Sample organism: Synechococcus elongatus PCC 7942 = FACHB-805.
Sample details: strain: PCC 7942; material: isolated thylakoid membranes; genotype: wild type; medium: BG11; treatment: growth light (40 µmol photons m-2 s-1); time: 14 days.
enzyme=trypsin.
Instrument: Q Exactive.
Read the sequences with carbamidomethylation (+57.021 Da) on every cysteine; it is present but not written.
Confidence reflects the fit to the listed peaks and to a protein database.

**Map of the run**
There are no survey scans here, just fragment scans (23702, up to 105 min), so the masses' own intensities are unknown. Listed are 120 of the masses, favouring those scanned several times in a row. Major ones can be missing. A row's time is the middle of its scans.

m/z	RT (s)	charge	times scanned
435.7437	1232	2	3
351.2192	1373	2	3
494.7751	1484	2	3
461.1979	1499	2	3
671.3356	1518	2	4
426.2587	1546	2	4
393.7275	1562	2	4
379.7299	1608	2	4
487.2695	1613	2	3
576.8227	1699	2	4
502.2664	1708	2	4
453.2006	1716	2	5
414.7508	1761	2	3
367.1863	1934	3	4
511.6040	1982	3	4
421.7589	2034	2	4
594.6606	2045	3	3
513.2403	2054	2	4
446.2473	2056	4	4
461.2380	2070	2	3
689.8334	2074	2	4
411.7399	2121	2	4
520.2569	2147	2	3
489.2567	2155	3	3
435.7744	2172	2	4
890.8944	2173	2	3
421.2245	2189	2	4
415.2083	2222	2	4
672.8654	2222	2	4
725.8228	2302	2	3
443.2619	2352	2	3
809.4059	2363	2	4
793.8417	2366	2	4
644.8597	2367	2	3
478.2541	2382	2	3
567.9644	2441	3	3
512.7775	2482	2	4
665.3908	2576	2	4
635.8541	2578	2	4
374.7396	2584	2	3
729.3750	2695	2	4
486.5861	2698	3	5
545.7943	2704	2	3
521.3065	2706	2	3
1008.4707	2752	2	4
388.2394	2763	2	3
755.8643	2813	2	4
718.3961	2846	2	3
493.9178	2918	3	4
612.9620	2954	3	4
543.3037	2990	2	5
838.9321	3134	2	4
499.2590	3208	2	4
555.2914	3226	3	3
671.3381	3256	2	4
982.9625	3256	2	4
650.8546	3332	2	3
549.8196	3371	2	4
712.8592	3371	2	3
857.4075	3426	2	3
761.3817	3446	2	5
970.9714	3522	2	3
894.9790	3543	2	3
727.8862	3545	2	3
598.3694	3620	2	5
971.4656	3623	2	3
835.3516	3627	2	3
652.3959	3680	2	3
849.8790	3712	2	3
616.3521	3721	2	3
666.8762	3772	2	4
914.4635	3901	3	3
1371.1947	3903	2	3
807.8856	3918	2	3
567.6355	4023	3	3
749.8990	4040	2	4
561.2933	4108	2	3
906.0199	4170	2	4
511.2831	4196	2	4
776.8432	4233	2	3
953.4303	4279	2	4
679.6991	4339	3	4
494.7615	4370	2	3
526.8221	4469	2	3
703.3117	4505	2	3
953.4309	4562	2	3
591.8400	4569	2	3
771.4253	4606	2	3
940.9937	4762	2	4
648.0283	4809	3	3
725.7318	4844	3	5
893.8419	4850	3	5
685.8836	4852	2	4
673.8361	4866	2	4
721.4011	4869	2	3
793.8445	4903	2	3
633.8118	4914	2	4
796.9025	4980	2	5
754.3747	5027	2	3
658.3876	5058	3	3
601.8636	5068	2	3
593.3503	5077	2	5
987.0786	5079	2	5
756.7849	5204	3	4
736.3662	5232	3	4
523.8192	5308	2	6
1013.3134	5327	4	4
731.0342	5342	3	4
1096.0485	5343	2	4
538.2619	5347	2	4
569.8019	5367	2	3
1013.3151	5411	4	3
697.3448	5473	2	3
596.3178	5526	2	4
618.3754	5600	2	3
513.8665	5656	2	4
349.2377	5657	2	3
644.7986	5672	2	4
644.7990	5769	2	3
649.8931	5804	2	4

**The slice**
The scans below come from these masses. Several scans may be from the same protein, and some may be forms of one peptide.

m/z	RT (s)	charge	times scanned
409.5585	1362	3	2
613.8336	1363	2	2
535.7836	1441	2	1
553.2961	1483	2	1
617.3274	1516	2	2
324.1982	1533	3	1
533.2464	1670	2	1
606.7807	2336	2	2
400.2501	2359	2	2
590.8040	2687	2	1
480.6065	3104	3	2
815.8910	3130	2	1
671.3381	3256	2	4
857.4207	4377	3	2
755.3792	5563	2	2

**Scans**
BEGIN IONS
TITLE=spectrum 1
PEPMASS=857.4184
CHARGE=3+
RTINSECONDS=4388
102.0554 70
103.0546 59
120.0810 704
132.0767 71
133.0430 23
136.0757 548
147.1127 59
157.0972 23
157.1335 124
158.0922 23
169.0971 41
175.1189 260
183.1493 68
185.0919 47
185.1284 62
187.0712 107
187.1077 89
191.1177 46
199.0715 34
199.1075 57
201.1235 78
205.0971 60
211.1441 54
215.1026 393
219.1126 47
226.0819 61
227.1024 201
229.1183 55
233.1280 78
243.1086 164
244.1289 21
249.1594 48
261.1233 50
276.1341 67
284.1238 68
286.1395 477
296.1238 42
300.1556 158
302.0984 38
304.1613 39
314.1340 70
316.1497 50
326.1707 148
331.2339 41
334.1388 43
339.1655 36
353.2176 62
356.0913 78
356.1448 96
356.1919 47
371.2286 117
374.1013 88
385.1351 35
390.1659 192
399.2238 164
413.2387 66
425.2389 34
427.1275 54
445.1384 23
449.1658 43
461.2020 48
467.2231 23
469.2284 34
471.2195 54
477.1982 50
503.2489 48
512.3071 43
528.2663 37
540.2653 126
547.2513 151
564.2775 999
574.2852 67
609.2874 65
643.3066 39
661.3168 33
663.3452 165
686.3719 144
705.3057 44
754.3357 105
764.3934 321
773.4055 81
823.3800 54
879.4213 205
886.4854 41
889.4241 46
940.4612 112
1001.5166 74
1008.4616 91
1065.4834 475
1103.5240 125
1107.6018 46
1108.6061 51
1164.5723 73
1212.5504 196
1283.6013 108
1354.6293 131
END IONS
Sequence: VDAILDSPEYIAAFGEDTVPYER
Est. probability: 0.99
Alternative assignments: none found
Source protein: Phycobiliprotein ApcE (apcE, P28035)
Peak assignments: 564.2775 (y4), 120.0810 (imm(F)), 136.0757 (imm(Y)), 286.1395 (b3), 1065.4834 (y9), 215.1026 (b2), 764.3934 (y6), 175.1189 (y1), 879.4213 (y7), 227.1024 (internal PE), 1212.5504 (y10), 390.1659 (internal PEY), 663.3452 (y5), 399.2238 (b4), 300.1556 (internal DAI), 547.2513 (y4-NH3), 1354.6293 (y12), 1103.5240 (b10), 157.1335 (internal AI-CO), 371.2286 (a4), 940.4612 (b9), 187.0712 (internal DA), 1008.4616 (y8), 187.1077 (a2), 201.1235 (internal TV), 233.1280 (internal PY-CO), 314.1340 (internal SPE), 102.0554 (imm(E)), 276.1341 (internal AFG), 574.2852 (internal PEYIA), 413.2387 (internal DAIL), 185.1284 (internal AI), 205.0971 (internal FG), 199.1075 (internal PE-CO), 229.1183 (internal LD), 316.1497 (internal LDS), 477.1982 (internal SPEY), 261.1233 (internal PY), 503.2489 (internal PEYI), 185.0919 (internal SP), 219.1126 (internal AF), 191.1177 (internal AF-CO), 449.1658 (internal FGED), 334.1388 (internal FGE), 512.3071 (b5), 296.1238 (internal SPE-H2O), 304.1613 (y2), 302.0984 (internal GED), 157.0972 (internal SP-CO), 467.2231 (y3), 158.0922 (y1-NH3)

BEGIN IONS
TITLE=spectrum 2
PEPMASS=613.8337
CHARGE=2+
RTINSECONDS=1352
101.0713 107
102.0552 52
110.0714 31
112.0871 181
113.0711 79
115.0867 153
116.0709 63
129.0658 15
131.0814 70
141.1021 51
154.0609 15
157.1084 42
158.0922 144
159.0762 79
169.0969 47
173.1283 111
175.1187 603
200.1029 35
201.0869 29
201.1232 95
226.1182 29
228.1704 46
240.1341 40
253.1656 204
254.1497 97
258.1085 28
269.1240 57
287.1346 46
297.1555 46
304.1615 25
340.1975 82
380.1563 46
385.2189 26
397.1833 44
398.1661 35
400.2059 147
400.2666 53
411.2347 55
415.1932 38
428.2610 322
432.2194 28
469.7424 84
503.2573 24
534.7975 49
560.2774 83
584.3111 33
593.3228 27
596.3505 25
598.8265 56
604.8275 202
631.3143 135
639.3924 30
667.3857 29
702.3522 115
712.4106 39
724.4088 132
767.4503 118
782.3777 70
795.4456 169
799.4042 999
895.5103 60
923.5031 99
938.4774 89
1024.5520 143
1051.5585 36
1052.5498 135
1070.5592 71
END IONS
Sequence: ASLRPAAGAQER
Est. probability: 0.99
Alternative assignments: none found
Source protein: Phycobiliprotein ApcE (apcE, P28035)
Peak assignments: 799.4042 (y8), 175.1187 (y1), 428.2610 (b4), 604.8275 (precursor-H2O^2+), 112.0871 (imm(R-NH3)), 795.4456 (b9), 400.2059 (y8^2+), 158.0922 (y1-NH3), 1024.5520 (a11), 1052.5498 (b11), 631.3143 (y6), 724.4088 (b8), 767.4503 (a9), 702.3522 (y7), 173.1283 (internal SL-CO), 101.0713 (imm(Q)), 923.5031 (b10), 254.1497 (b3-H2O), 201.1232 (internal SL), 938.4774 (y9-NH3), 469.7424 (y9-NH3^2+), 560.2774 (y5), 159.0762 (b2), 782.3777 (y8-NH3), 131.0814 (a2), 895.5103 (a10), 411.2347 (b4-NH3), 400.2666 (a4), 102.0552 (imm(E)), 141.1021 (internal PA-CO), 534.7975 (y10^2+), 169.0969 (internal PA), 287.1346 (y2-NH3), 297.1555 (internal PAAG), 157.1084 (y1-H2O), 240.1341 (internal PAA), 415.1932 (y3-NH3), 1051.5585 (y10-NH3), 200.1029 (internal AQ), 639.3924 (a7), 667.3857 (b7), 432.2194 (y3), 258.1085 (internal QE), 304.1615 (y2), 596.3505 (b6), 503.2573 (y4), 129.0658 (internal AG)

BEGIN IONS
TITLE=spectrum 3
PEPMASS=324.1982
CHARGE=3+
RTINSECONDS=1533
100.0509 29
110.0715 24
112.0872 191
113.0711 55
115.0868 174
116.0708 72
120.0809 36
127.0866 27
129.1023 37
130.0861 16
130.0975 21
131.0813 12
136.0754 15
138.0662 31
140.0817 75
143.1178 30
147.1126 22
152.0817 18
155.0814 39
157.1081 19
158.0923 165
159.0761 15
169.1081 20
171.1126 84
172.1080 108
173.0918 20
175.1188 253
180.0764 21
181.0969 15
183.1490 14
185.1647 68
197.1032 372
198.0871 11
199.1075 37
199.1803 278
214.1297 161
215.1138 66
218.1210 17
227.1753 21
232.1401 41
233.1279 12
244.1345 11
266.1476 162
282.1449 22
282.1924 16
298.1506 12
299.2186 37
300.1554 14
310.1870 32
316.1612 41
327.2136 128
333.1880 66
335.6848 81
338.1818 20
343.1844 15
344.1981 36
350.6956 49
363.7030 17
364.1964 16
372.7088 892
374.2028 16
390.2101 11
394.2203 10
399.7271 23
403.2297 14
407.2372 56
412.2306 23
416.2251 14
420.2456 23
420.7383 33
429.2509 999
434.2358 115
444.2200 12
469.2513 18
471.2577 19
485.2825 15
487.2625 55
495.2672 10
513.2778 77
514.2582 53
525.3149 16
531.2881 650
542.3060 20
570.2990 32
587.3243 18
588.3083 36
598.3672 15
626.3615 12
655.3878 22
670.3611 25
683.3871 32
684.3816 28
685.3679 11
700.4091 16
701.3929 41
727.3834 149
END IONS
Sequence: LLGRPTTGR
Est. probability: 0.99
Alternative assignments: none found
Source protein: Phycobiliprotein ApcE (apcE, P28035)
Peak assignments: 429.2509 (y8^2+), 372.7088 (y7^2+), 531.2881 (y5), 199.1803 (a2), 175.1188 (y1), 112.0872 (imm(R-NH3)), 158.0923 (y1-NH3), 266.1476 (y5^2+), 214.1297 (y2-H2O), 727.3834 (y7-NH3), 327.2136 (internal LGR), 434.2358 (y4), 171.1126 (internal LG), 335.6848 (y6-NH3^2+), 513.2778 (y5-H2O), 215.1138 (y2-NH3), 333.1880 (y3), 514.2582 (y5-NH3), 316.1612 (y3-NH3), 232.1401 (y2), 199.1075 (internal PT), 344.1981 (y6^2+), 420.7383 (y8-NH3^2+), 143.1178 (internal LG-CO), 670.3611 (y6-NH3), 412.2306 (internal GRPT), 420.2456 (y8-H2O^2+), 282.1449 (internal PTT-H2O), 227.1753 (b2), 157.1081 (y1-H2O), 363.7030 (y7-H2O^2+), 364.1964 (y7-NH3^2+), 159.0761 (internal TG), 181.0969 (internal PT-H2O), 300.1554 (internal PTT), 416.2251 (y4-H2O), 131.0813 (internal TG-CO)

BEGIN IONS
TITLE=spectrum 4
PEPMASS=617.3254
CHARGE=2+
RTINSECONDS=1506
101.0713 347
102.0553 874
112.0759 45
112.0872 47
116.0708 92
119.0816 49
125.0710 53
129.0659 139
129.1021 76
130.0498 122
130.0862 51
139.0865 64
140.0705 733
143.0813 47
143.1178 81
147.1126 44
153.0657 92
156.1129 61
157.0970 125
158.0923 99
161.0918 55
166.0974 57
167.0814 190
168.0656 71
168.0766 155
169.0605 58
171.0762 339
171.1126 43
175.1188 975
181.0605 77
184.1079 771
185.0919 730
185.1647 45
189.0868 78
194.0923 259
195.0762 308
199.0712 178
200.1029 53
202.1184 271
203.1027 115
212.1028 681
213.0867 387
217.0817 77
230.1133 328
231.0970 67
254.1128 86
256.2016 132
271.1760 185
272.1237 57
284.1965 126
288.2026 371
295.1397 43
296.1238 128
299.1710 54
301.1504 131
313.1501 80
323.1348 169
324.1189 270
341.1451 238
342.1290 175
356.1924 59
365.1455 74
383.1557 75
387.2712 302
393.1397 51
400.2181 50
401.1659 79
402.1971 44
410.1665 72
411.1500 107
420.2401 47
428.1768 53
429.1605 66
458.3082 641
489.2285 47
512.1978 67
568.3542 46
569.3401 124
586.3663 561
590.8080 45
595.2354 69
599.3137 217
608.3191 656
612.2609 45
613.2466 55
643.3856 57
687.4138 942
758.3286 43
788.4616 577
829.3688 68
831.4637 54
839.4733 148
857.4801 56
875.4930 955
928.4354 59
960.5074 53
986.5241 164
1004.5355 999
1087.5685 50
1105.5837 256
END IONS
Sequence: QTESTTQAVIR
Est. probability: 0.99
Alternative assignments: none found
Source protein: Phycobiliprotein ApcE (apcE, P28035)
Peak assignments: 1004.5355 (y9), 175.1188 (y1), 875.4930 (y8), 687.4138 (y6), 102.0553 (imm(E)), 185.0919 (internal TT-H2O), 212.1028 (b2-H2O), 608.3191 (precursor-H2O^2+), 458.3082 (y4), 788.4616 (y7), 586.3663 (y5), 213.0867 (b2-NH3), 288.2026 (y2), 101.0713 (a1), 171.0762 (internal ST-H2O), 230.1133 (b2), 387.2712 (y3), 202.1184 (a2), 1105.5837 (y10), 341.1451 (b3-H2O), 271.1760 (y2-NH3), 199.0712 (internal ES-H2O), 342.1290 (b3-NH3), 986.5241 (y9-H2O), 301.1504 (internal TQA), 284.1965 (internal AVI), 569.3401 (y5-NH3), 203.1027 (internal TT), 158.0923 (y1-NH3), 143.1178 (internal AV-CO), 189.0868 (internal ST), 217.0817 (internal ES), 829.3688 (b8-H2O), 231.0970 (internal TE), 429.1605 (b4-NH3), 928.4354 (b9-H2O), 857.4801 (y8-H2O), 161.0918 (internal ST-CO), 299.1710 (internal QAV), 428.1768 (b4-H2O), 200.1029 (internal QA), 400.2181 (internal TQAV), 1087.5685 (y10-H2O), 112.0872 (imm(R-NH3)), 402.1971 (internal TTQA), 758.3286 (b7-H2O), 171.1126 (internal AV)

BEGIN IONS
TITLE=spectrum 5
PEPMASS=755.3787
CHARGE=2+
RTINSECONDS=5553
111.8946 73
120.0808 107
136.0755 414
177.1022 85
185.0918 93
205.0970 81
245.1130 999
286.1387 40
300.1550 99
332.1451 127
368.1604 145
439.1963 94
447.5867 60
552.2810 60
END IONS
Sequence: GFYALVDAILDSPE
Est. probability: 0.90
Alternative assignments: none found
Source protein: Phycobiliprotein ApcE (apcE, P28035)
Peak assignments: 245.1130 (y2), 136.0755 (imm(Y)), 368.1604 (b3), 332.1451 (y3), 120.0808 (imm(F)), 300.1550 (internal DAI), 439.1963 (b4), 185.0918 (internal SP), 177.1022 (a2), 205.0970 (b2), 552.2810 (b5), 286.1387 (internal VDA)

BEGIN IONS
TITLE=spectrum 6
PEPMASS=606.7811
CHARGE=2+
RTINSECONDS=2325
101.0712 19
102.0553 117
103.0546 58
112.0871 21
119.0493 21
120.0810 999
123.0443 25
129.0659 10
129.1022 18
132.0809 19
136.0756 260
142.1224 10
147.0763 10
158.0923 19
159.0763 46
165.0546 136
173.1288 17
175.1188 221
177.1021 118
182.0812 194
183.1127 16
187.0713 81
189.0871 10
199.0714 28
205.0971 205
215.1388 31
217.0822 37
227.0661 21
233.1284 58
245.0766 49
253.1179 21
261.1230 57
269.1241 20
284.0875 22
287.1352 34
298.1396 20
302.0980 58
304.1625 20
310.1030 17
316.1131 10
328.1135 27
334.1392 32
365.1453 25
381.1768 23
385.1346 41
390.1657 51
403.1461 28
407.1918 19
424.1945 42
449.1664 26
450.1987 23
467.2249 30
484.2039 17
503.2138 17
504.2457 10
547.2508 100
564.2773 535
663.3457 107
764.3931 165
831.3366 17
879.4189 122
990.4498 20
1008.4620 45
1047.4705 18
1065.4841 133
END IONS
Relative to scan 1, the neutral mass is about 1357.69 Da lighter. The peaks in common include that scan's y2, y3, y4, y5, y6, y7, y8 and y9.
Sequence: FGEDTVPYER
Est. probability: 0.99
Alternative assignments: none found
Source protein: Phycobiliprotein ApcE (apcE, P28035)
Peak assignments: 120.0810 (imm(F)), 564.2773 (y4), 136.0756 (imm(Y)), 175.1188 (y1), 205.0971 (b2), 764.3931 (y6), 1065.4841 (y9), 879.4189 (y7), 177.1021 (a2), 102.0553 (imm(E)), 663.3457 (y5), 547.2508 (y4-NH3), 187.0713 (internal GE), 233.1284 (internal PY-CO), 302.0980 (internal GED), 261.1230 (internal PY), 390.1657 (internal PYE), 245.0766 (internal ED), 159.0763 (internal GE-CO), 1008.4620 (y8), 217.0822 (internal DT), 287.1352 (y2-NH3), 334.1392 (b3), 467.2249 (y3), 199.0714 (internal DT-H2O), 403.1461 (internal GEDT), 449.1664 (b4), 450.1987 (y3-NH3), 284.0875 (internal GED-H2O), 112.0871 (imm(R-NH3)), 227.0661 (internal ED-H2O), 304.1625 (y2), 990.4498 (y8-H2O), 158.0923 (y1-NH3), 1047.4705 (y9-H2O), 189.0871 (internal DT-CO)

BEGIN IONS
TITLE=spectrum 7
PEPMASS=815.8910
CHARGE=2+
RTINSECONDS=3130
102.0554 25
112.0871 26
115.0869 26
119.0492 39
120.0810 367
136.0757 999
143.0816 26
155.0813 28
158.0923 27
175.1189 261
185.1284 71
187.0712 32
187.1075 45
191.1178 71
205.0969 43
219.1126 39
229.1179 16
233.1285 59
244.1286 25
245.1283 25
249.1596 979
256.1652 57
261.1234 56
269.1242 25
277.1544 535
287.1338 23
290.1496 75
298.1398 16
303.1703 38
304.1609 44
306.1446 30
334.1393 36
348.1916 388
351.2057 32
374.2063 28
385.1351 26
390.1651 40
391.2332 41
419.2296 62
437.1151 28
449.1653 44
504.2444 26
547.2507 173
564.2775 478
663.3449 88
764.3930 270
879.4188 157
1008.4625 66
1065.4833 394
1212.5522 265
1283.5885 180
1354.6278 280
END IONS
Relative to scan 6, the neutral mass is about 418.22 Da heavier. Recurring here: that scan's y1, y2, y4, y5, y6, y7, y8 and y9.
Sequence: YIAAFGEDTVPYER
Est. probability: 0.99
Alternative assignments: none found
Source protein: Phycobiliprotein ApcE (apcE, P28035)
Peak assignments: 136.0757 (imm(Y)), 249.1596 (a2), 277.1544 (b2), 564.2775 (y4), 1065.4833 (y9), 348.1916 (b3), 120.0810 (imm(F)), 1354.6278 (y12), 764.3930 (y6), 1212.5522 (y10), 175.1189 (y1), 1283.5885 (y11), 547.2507 (y4-NH3), 879.4188 (y7), 663.3449 (y5), 290.1496 (internal AAF), 185.1284 (internal IA), 191.1178 (internal AF-CO), 1008.4625 (y8), 419.2296 (b4), 233.1285 (internal PY-CO), 256.1652 (internal IAA), 261.1234 (internal PY), 449.1653 (internal FGED), 304.1609 (y2), 205.0969 (internal FG), 391.2332 (a4), 390.1651 (internal PYE), 219.1126 (internal AF), 334.1393 (internal FGE), 187.0712 (internal GE), 158.0923 (y1-NH3), 115.0869 (internal AA-CO), 143.0816 (internal AA), 112.0871 (imm(R-NH3)), 102.0554 (imm(E)), 287.1338 (y2-NH3)

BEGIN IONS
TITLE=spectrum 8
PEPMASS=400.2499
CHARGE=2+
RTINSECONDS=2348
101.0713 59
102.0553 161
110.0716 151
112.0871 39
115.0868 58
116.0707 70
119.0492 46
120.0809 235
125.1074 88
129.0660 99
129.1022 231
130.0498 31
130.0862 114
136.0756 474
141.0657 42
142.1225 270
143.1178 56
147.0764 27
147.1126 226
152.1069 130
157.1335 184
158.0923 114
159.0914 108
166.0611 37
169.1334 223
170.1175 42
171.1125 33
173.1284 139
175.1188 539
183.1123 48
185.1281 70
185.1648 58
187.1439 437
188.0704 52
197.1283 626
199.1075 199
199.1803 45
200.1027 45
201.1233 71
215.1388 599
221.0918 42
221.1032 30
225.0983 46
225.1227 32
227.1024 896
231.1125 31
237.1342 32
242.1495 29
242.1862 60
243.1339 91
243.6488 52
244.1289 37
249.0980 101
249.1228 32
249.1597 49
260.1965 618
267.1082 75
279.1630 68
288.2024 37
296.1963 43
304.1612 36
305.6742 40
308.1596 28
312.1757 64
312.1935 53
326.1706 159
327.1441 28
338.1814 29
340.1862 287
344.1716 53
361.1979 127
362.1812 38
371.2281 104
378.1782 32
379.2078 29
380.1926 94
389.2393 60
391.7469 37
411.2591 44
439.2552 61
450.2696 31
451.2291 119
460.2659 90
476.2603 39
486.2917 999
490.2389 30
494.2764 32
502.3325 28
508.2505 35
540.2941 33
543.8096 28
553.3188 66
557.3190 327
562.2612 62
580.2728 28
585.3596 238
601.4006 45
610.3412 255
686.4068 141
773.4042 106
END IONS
Sequence: LTVPEIK
Est. probability: 0.99
Alternative assignments: none found
Source protein: Phycobiliprotein ApcE (apcE, P28035)
Peak assignments: 486.2917 (y4), 197.1283 (b2-H2O), 260.1965 (y2), 215.1388 (b2), 187.1439 (a2), 340.1862 (internal PEI), 585.3596 (y5), 129.1022 (y1-H2O), 147.1126 (y1), 102.0553 (imm(E)), 326.1706 (internal VPE), 686.4068 (y6), 130.0862 (y1-NH3), 371.2281 (y3-H2O), 439.2552 (internal VPEI), 242.1862 (y2-H2O), 389.2393 (y3), 243.6488 (y4^2+), 411.2591 (b4), 296.1963 (b3-H2O), 308.1596 (internal VPE-H2O)

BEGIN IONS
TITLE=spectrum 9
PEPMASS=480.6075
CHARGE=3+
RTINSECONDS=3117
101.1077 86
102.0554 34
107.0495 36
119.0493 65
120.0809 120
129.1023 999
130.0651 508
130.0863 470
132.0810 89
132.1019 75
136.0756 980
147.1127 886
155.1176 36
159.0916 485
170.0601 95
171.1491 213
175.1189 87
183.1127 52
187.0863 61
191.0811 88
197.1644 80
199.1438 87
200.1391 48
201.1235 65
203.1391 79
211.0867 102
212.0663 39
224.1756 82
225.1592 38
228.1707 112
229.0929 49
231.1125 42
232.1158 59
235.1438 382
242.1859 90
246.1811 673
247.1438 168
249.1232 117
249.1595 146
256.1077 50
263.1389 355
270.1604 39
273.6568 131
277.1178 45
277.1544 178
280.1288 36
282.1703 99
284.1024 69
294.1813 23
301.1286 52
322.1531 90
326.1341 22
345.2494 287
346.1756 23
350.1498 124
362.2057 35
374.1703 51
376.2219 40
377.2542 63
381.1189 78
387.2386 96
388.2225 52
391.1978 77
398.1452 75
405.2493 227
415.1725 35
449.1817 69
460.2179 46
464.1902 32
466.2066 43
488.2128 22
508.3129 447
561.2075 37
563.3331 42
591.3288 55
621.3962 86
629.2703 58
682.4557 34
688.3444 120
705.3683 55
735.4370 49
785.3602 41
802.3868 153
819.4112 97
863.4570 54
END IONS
Sequence: KLYWNNLYVVK
Est. probability: 0.99
Alternative assignments: none found
Source protein: Phycobiliprotein ApcE (apcE, P28035)
Peak assignments: 129.1023 (y1-H2O), 136.0756 (imm(Y)), 147.1127 (y1), 246.1811 (y2), 159.0916 (imm(W)), 130.0863 (y1-NH3), 508.3129 (y4), 235.1438 (internal YV-CO), 263.1389 (internal YV), 345.2494 (y3), 405.2493 (b3), 171.1491 (internal VV-CO), 277.1544 (internal LY), 802.3868 (b6-NH3), 249.1595 (internal LY-CO), 350.1498 (internal YW), 688.3444 (b5-NH3), 228.1707 (y2-H2O), 819.4112 (b6), 387.2386 (b3-H2O), 322.1531 (internal YW-CO), 242.1859 (b2), 199.1438 (internal VV), 621.3962 (y5), 101.1077 (a1), 224.1756 (b2-H2O), 391.1978 (internal NLY), 377.2542 (a3), 705.3683 (b5), 591.3288 (b4), 301.1286 (internal WN), 388.2225 (b3-NH3), 735.4370 (y6), 229.0929 (internal NN), 563.3331 (a4), 376.2219 (internal LYV), 225.1592 (b2-NH3), 362.2057 (internal YVV), 415.1725 (internal WNN), 464.1902 (internal YWN)

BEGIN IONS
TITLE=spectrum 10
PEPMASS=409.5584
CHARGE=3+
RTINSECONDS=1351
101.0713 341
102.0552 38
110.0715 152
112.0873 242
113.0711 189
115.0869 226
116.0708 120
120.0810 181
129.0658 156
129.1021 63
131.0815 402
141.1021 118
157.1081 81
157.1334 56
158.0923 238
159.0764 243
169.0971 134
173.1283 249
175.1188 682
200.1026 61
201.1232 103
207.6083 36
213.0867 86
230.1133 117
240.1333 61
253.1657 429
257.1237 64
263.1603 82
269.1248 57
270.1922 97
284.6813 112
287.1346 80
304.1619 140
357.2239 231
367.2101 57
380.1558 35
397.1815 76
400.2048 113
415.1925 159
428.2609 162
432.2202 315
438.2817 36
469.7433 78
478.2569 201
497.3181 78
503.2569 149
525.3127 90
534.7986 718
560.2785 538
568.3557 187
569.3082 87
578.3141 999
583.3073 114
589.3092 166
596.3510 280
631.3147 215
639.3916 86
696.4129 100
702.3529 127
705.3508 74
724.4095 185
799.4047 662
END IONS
Same neutral mass as scan 2, at another charge and at about the same time. The peaks in common include that scan's y3, y4, y5, y6, y7, y8, y8^2+ and y10^2+.
Sequence: ASLRPAAGAQER
Est. probability: 0.99
Alternative assignments: none found
Source protein: Phycobiliprotein ApcE (apcE, P28035)
Peak assignments: 578.3141 (y11^2+), 534.7986 (y10^2+), 175.1188 (y1), 799.4047 (y8), 560.2785 (y5), 131.0815 (a2), 101.0713 (imm(Q)), 432.2202 (y3), 596.3510 (b6), 173.1283 (internal SL-CO), 159.0764 (b2), 112.0873 (imm(R-NH3)), 158.0923 (y1-NH3), 357.2239 (internal SLR), 631.3147 (y6), 478.2569 (y9^2+), 568.3557 (a6), 724.4095 (b8), 428.2609 (b4), 415.1925 (y3-NH3), 129.0658 (internal AG), 503.2569 (y4), 304.1619 (y2), 169.0971 (internal PA), 702.3529 (y7), 141.1021 (internal PA-CO), 400.2048 (y8^2+), 201.1232 (internal SL), 696.4129 (a8), 270.1922 (internal LR), 525.3127 (b5), 569.3082 (y11-H2O^2+), 263.1603 (b5^2+), 157.1081 (y1-H2O), 287.1346 (y2-NH3), 469.7433 (y9-NH3^2+), 497.3181 (a5), 257.1237 (internal GAQ), 200.1026 (internal AQ), 240.1333 (internal PAA), 102.0552 (imm(E)), 207.6083 (y3-H2O^2+), 438.2817 (internal LRPA)

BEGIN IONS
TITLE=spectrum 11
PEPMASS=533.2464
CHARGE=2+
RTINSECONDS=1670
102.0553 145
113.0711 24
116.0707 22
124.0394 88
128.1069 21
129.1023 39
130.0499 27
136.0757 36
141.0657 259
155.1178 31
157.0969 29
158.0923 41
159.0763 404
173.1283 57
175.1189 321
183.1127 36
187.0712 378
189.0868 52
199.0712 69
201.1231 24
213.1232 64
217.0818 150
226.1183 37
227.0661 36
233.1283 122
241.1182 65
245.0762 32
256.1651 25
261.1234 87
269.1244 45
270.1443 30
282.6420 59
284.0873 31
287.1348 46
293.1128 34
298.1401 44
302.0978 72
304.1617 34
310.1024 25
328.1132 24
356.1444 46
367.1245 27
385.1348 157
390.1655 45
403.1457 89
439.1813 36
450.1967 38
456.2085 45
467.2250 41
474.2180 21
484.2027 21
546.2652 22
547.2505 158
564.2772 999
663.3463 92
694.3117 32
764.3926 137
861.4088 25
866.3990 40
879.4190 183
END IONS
Relative to scan 6, this peptide measures about 147.07 Da lighter. Recurring here: that scan's y1, y2, y3, y4, y5, y6 and y7. Moved by the same mass: scan 6's b3 to 187.0712 (b2 here), b4 to 302.0978 (b3 here).
Sequence: GEDTVPYER
Est. probability: 0.99
Alternative assignments: none found
Source protein: Phycobiliprotein ApcE (apcE, P28035)
Peak assignments: 564.2772 (y4), 159.0763 (a2), 187.0712 (b2), 175.1189 (y1), 879.4190 (y7), 547.2505 (y4-NH3), 385.1348 (b4-H2O), 217.0818 (internal DT), 102.0553 (imm(E)), 764.3926 (y6), 233.1283 (internal PY-CO), 663.3463 (y5), 403.1457 (b4), 261.1234 (internal PY), 302.0978 (b3), 199.0712 (internal DT-H2O), 282.6420 (y4^2+), 173.1283 (internal TV-CO), 189.0868 (internal DT-CO), 287.1348 (y2-NH3), 390.1655 (internal PYE), 467.2250 (y3), 158.0923 (y1-NH3), 450.1967 (y3-NH3), 227.0661 (internal ED-H2O), 136.0757 (imm(Y)), 183.1127 (internal TV-H2O), 293.1128 (internal YE), 304.1617 (y2), 245.0762 (internal ED), 284.0873 (b3-H2O), 861.4088 (y7-H2O), 201.1231 (internal TV), 546.2652 (y4-H2O), 484.2027 (b5-H2O)

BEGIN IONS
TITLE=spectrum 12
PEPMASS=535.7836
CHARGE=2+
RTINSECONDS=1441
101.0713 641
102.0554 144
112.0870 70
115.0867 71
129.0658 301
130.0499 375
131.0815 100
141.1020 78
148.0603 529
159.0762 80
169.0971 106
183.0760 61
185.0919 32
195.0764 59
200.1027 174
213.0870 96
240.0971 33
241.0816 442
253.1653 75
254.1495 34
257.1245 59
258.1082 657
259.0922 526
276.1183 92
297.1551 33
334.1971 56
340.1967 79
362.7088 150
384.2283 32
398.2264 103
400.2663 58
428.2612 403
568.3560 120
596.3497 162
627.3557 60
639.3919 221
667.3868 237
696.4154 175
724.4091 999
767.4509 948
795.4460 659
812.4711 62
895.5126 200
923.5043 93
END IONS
Against scan 2, the neutral mass is about 156.10 Da lighter. The peaks in common include that scan's b2, b4, b6, b7, b8, b9 and b10. Shifted by that mass: scan 2's y2 to 148.0603 (y1 here), y3 to 276.1183 (y2 here).
Sequence: ASLRPAAGAQE
Est. probability: 0.99
Alternative assignments: none found
Source protein: Phycobiliprotein ApcE (apcE, P28035)
Peak assignments: 724.4091 (b8), 767.4509 (a9), 795.4460 (b9), 258.1082 (y2-H2O), 101.0713 (imm(Q)), 148.0603 (y1), 259.0922 (y2-NH3), 428.2612 (b4), 130.0499 (y1-H2O), 129.0658 (internal AG), 667.3868 (b7), 639.3919 (a7), 895.5126 (a10), 696.4154 (a8), 200.1027 (internal AQ), 596.3497 (b6), 362.7088 (b8^2+), 102.0554 (imm(E)), 568.3560 (a6), 169.0971 (internal PA), 398.2264 (b9^2+), 131.0815 (a2), 923.5043 (b10), 276.1183 (y2), 159.0762 (b2), 141.1020 (internal PA-CO), 112.0870 (imm(R-NH3)), 257.1245 (internal GAQ), 400.2663 (a4), 334.1971 (b7^2+), 254.1495 (b3-H2O), 297.1551 (internal PAAG)

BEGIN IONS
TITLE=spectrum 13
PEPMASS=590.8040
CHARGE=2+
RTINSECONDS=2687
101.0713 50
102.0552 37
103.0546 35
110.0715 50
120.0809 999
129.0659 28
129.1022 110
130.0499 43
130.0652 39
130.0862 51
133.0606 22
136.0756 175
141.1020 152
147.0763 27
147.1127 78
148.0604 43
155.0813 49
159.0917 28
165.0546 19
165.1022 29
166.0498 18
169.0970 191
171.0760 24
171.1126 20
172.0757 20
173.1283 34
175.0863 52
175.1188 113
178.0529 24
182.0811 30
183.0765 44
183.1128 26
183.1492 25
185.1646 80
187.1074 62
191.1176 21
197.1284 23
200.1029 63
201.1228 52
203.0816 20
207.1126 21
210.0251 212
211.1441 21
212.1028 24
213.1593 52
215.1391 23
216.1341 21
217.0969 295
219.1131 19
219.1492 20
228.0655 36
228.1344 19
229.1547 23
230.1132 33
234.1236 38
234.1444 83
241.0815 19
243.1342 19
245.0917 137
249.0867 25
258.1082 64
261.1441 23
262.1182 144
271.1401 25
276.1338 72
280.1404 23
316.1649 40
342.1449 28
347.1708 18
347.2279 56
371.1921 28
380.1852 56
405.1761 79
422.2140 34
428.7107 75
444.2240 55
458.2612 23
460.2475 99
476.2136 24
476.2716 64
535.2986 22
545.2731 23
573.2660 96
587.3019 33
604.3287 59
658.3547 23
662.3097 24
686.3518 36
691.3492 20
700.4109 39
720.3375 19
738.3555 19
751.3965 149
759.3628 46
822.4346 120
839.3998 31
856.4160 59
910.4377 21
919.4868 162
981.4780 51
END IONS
Sequence: FNPAFQELSK
Est. probability: 0.99
Alternative assignments: none found
Source protein: Probable oxidoreductase (Synpcc7942_2596, Q31JZ3)
Peak assignments: 120.0809 (imm(F)), 919.4868 (y8), 751.3965 (y6), 262.1182 (b2), 245.0917 (b2-NH3), 822.4346 (y7), 129.1022 (y1-H2O), 460.2475 (y8^2+), 573.2660 (internal PAFQE), 234.1444 (y2), 405.1761 (internal FQE), 147.1127 (y1), 476.2716 (y4), 604.3287 (y5), 347.2279 (y3), 444.2240 (internal PAFQ), 130.0862 (y1-NH3), 101.0713 (imm(Q)), 316.1649 (internal PAF), 234.1236 (a2), 102.0552 (imm(E)), 686.3518 (internal PAFQEL), 587.3019 (y5-NH3), 342.1449 (b3-NH3), 371.1921 (internal QEL), 476.2136 (internal AFQE), 458.2612 (y4-H2O), 216.1341 (y2-H2O), 347.1708 (internal AFQ)

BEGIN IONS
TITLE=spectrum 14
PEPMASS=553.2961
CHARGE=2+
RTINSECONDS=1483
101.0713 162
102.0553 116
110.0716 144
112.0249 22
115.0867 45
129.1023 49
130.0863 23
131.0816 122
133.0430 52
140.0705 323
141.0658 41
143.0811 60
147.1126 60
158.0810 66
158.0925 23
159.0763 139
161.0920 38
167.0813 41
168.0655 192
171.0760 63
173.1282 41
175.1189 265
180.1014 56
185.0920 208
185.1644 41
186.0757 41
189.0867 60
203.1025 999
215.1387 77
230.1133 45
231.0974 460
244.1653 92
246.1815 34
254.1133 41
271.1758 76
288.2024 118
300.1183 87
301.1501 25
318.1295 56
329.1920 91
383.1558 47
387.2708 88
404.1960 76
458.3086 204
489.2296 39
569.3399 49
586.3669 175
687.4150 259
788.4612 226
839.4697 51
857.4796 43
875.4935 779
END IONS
Against scan 4, the neutral mass is about 128.06 Da lighter. The peaks in common include that scan's y1, y2, y3, y4, y5, y6, y7 and y8.
Sequence: TESTTQAVIR
Est. probability: 0.99
Alternative assignments: none found
Source protein: Phycobiliprotein ApcE (apcE, P28035)
Peak assignments: 203.1025 (a2), 875.4935 (y8), 231.0974 (b2), 175.1189 (y1), 687.4150 (y6), 788.4612 (y7), 458.3086 (y4), 586.3669 (y5), 101.0713 (imm(Q)), 288.2024 (y2), 102.0553 (imm(E)), 387.2708 (y3), 300.1183 (b3-H2O), 271.1758 (y2-NH3), 171.0760 (internal ST-H2O), 189.0867 (internal ST), 318.1295 (b3), 569.3399 (y5-NH3), 230.1133 (internal TQ), 857.4796 (y8-H2O), 161.0920 (internal ST-CO), 301.1501 (internal TQA), 158.0925 (y1-NH3)

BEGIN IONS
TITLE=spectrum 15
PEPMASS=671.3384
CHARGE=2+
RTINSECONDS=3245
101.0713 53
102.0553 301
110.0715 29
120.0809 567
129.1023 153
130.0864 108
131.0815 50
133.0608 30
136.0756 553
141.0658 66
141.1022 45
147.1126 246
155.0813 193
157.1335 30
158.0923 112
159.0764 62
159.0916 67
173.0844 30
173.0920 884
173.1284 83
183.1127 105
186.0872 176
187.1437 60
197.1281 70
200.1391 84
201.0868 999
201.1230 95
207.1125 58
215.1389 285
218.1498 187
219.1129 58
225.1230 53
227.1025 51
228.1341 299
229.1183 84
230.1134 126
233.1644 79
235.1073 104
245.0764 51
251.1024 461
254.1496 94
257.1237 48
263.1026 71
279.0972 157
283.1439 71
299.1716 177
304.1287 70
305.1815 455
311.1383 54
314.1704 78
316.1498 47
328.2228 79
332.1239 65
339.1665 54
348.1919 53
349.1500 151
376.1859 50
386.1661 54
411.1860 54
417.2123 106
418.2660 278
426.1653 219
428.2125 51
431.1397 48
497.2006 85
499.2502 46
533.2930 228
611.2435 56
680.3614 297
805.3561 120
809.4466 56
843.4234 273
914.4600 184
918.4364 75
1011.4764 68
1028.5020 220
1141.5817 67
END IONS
Sequence: AEINAYFDISAK
Est. probability: 0.99
Alternative assignments: none found
Source protein: Phycobiliprotein ApcE (apcE, P28035)
Peak assignments: 201.0868 (b2), 173.0920 (a2), 120.0809 (imm(F)), 136.0756 (imm(Y)), 305.1815 (y3), 102.0553 (imm(E)), 228.1341 (internal IN), 680.3614 (y6), 418.2660 (y4), 843.4234 (y7), 147.1126 (y1), 533.2930 (y5), 1028.5020 (y9), 426.1653 (internal YFD), 218.1498 (y2), 914.4600 (y8), 299.1716 (internal INA), 186.0872 (internal NA), 129.1023 (y1-H2O), 349.1500 (internal NAY), 158.0923 (internal NA-CO), 130.0864 (y1-NH3), 235.1073 (internal AY), 201.1230 (y2-NH3), 497.2006 (internal AYFD), 200.1391 (y2-H2O), 229.1183 (internal DI), 314.1704 (b3), 283.1439 (internal YF-CO), 263.1026 (internal FD), 1011.4764 (y9-NH3), 1141.5817 (y10), 141.0658 (internal SA-H2O), 159.0764 (internal SA), 207.1125 (internal AY-CO), 311.1383 (internal YF), 411.1860 (b4-NH3), 428.2125 (b4), 131.0815 (internal SA-CO), 376.1859 (internal FDI), 316.1498 (internal DIS), 499.2502 (b5)

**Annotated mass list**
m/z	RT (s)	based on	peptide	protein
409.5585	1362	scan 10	ASLRPAAGAQER	apcE
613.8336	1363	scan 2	ASLRPAAGAQER	apcE
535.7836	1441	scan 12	ASLRPAAGAQE	apcE
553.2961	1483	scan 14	TESTTQAVIR	apcE
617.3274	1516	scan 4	QTESTTQAVIR	apcE
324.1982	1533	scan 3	LLGRPTTGR	apcE
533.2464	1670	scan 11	GEDTVPYER	apcE
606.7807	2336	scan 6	FGEDTVPYER	apcE
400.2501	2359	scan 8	LTVPEIK	apcE
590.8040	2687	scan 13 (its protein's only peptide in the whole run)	FNPAFQELSK	Probable oxidoreductase (Q31JZ3) (rests on one peptide)
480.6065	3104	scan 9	KLYWNNLYVVK	apcE
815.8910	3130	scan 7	YIAAFGEDTVPYER	apcE
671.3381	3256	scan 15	AEINAYFDISAK	apcE
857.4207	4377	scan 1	VDAILDSPEYIAAFGEDTVPYER	apcE
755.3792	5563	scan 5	GFYALVDAILDSPE	apcE

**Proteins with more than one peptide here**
- Scans 1, 2, 3, 4, 5, 6, 7, 8, 9, 10, 11, 12, 14 and 15: 13 peptides of Phycobiliprotein ApcE (apcE, P28035). These scans cover residues 540-550, 567-573, 596-606, 615-635, 637-664 and 687-698 of its 705 residues.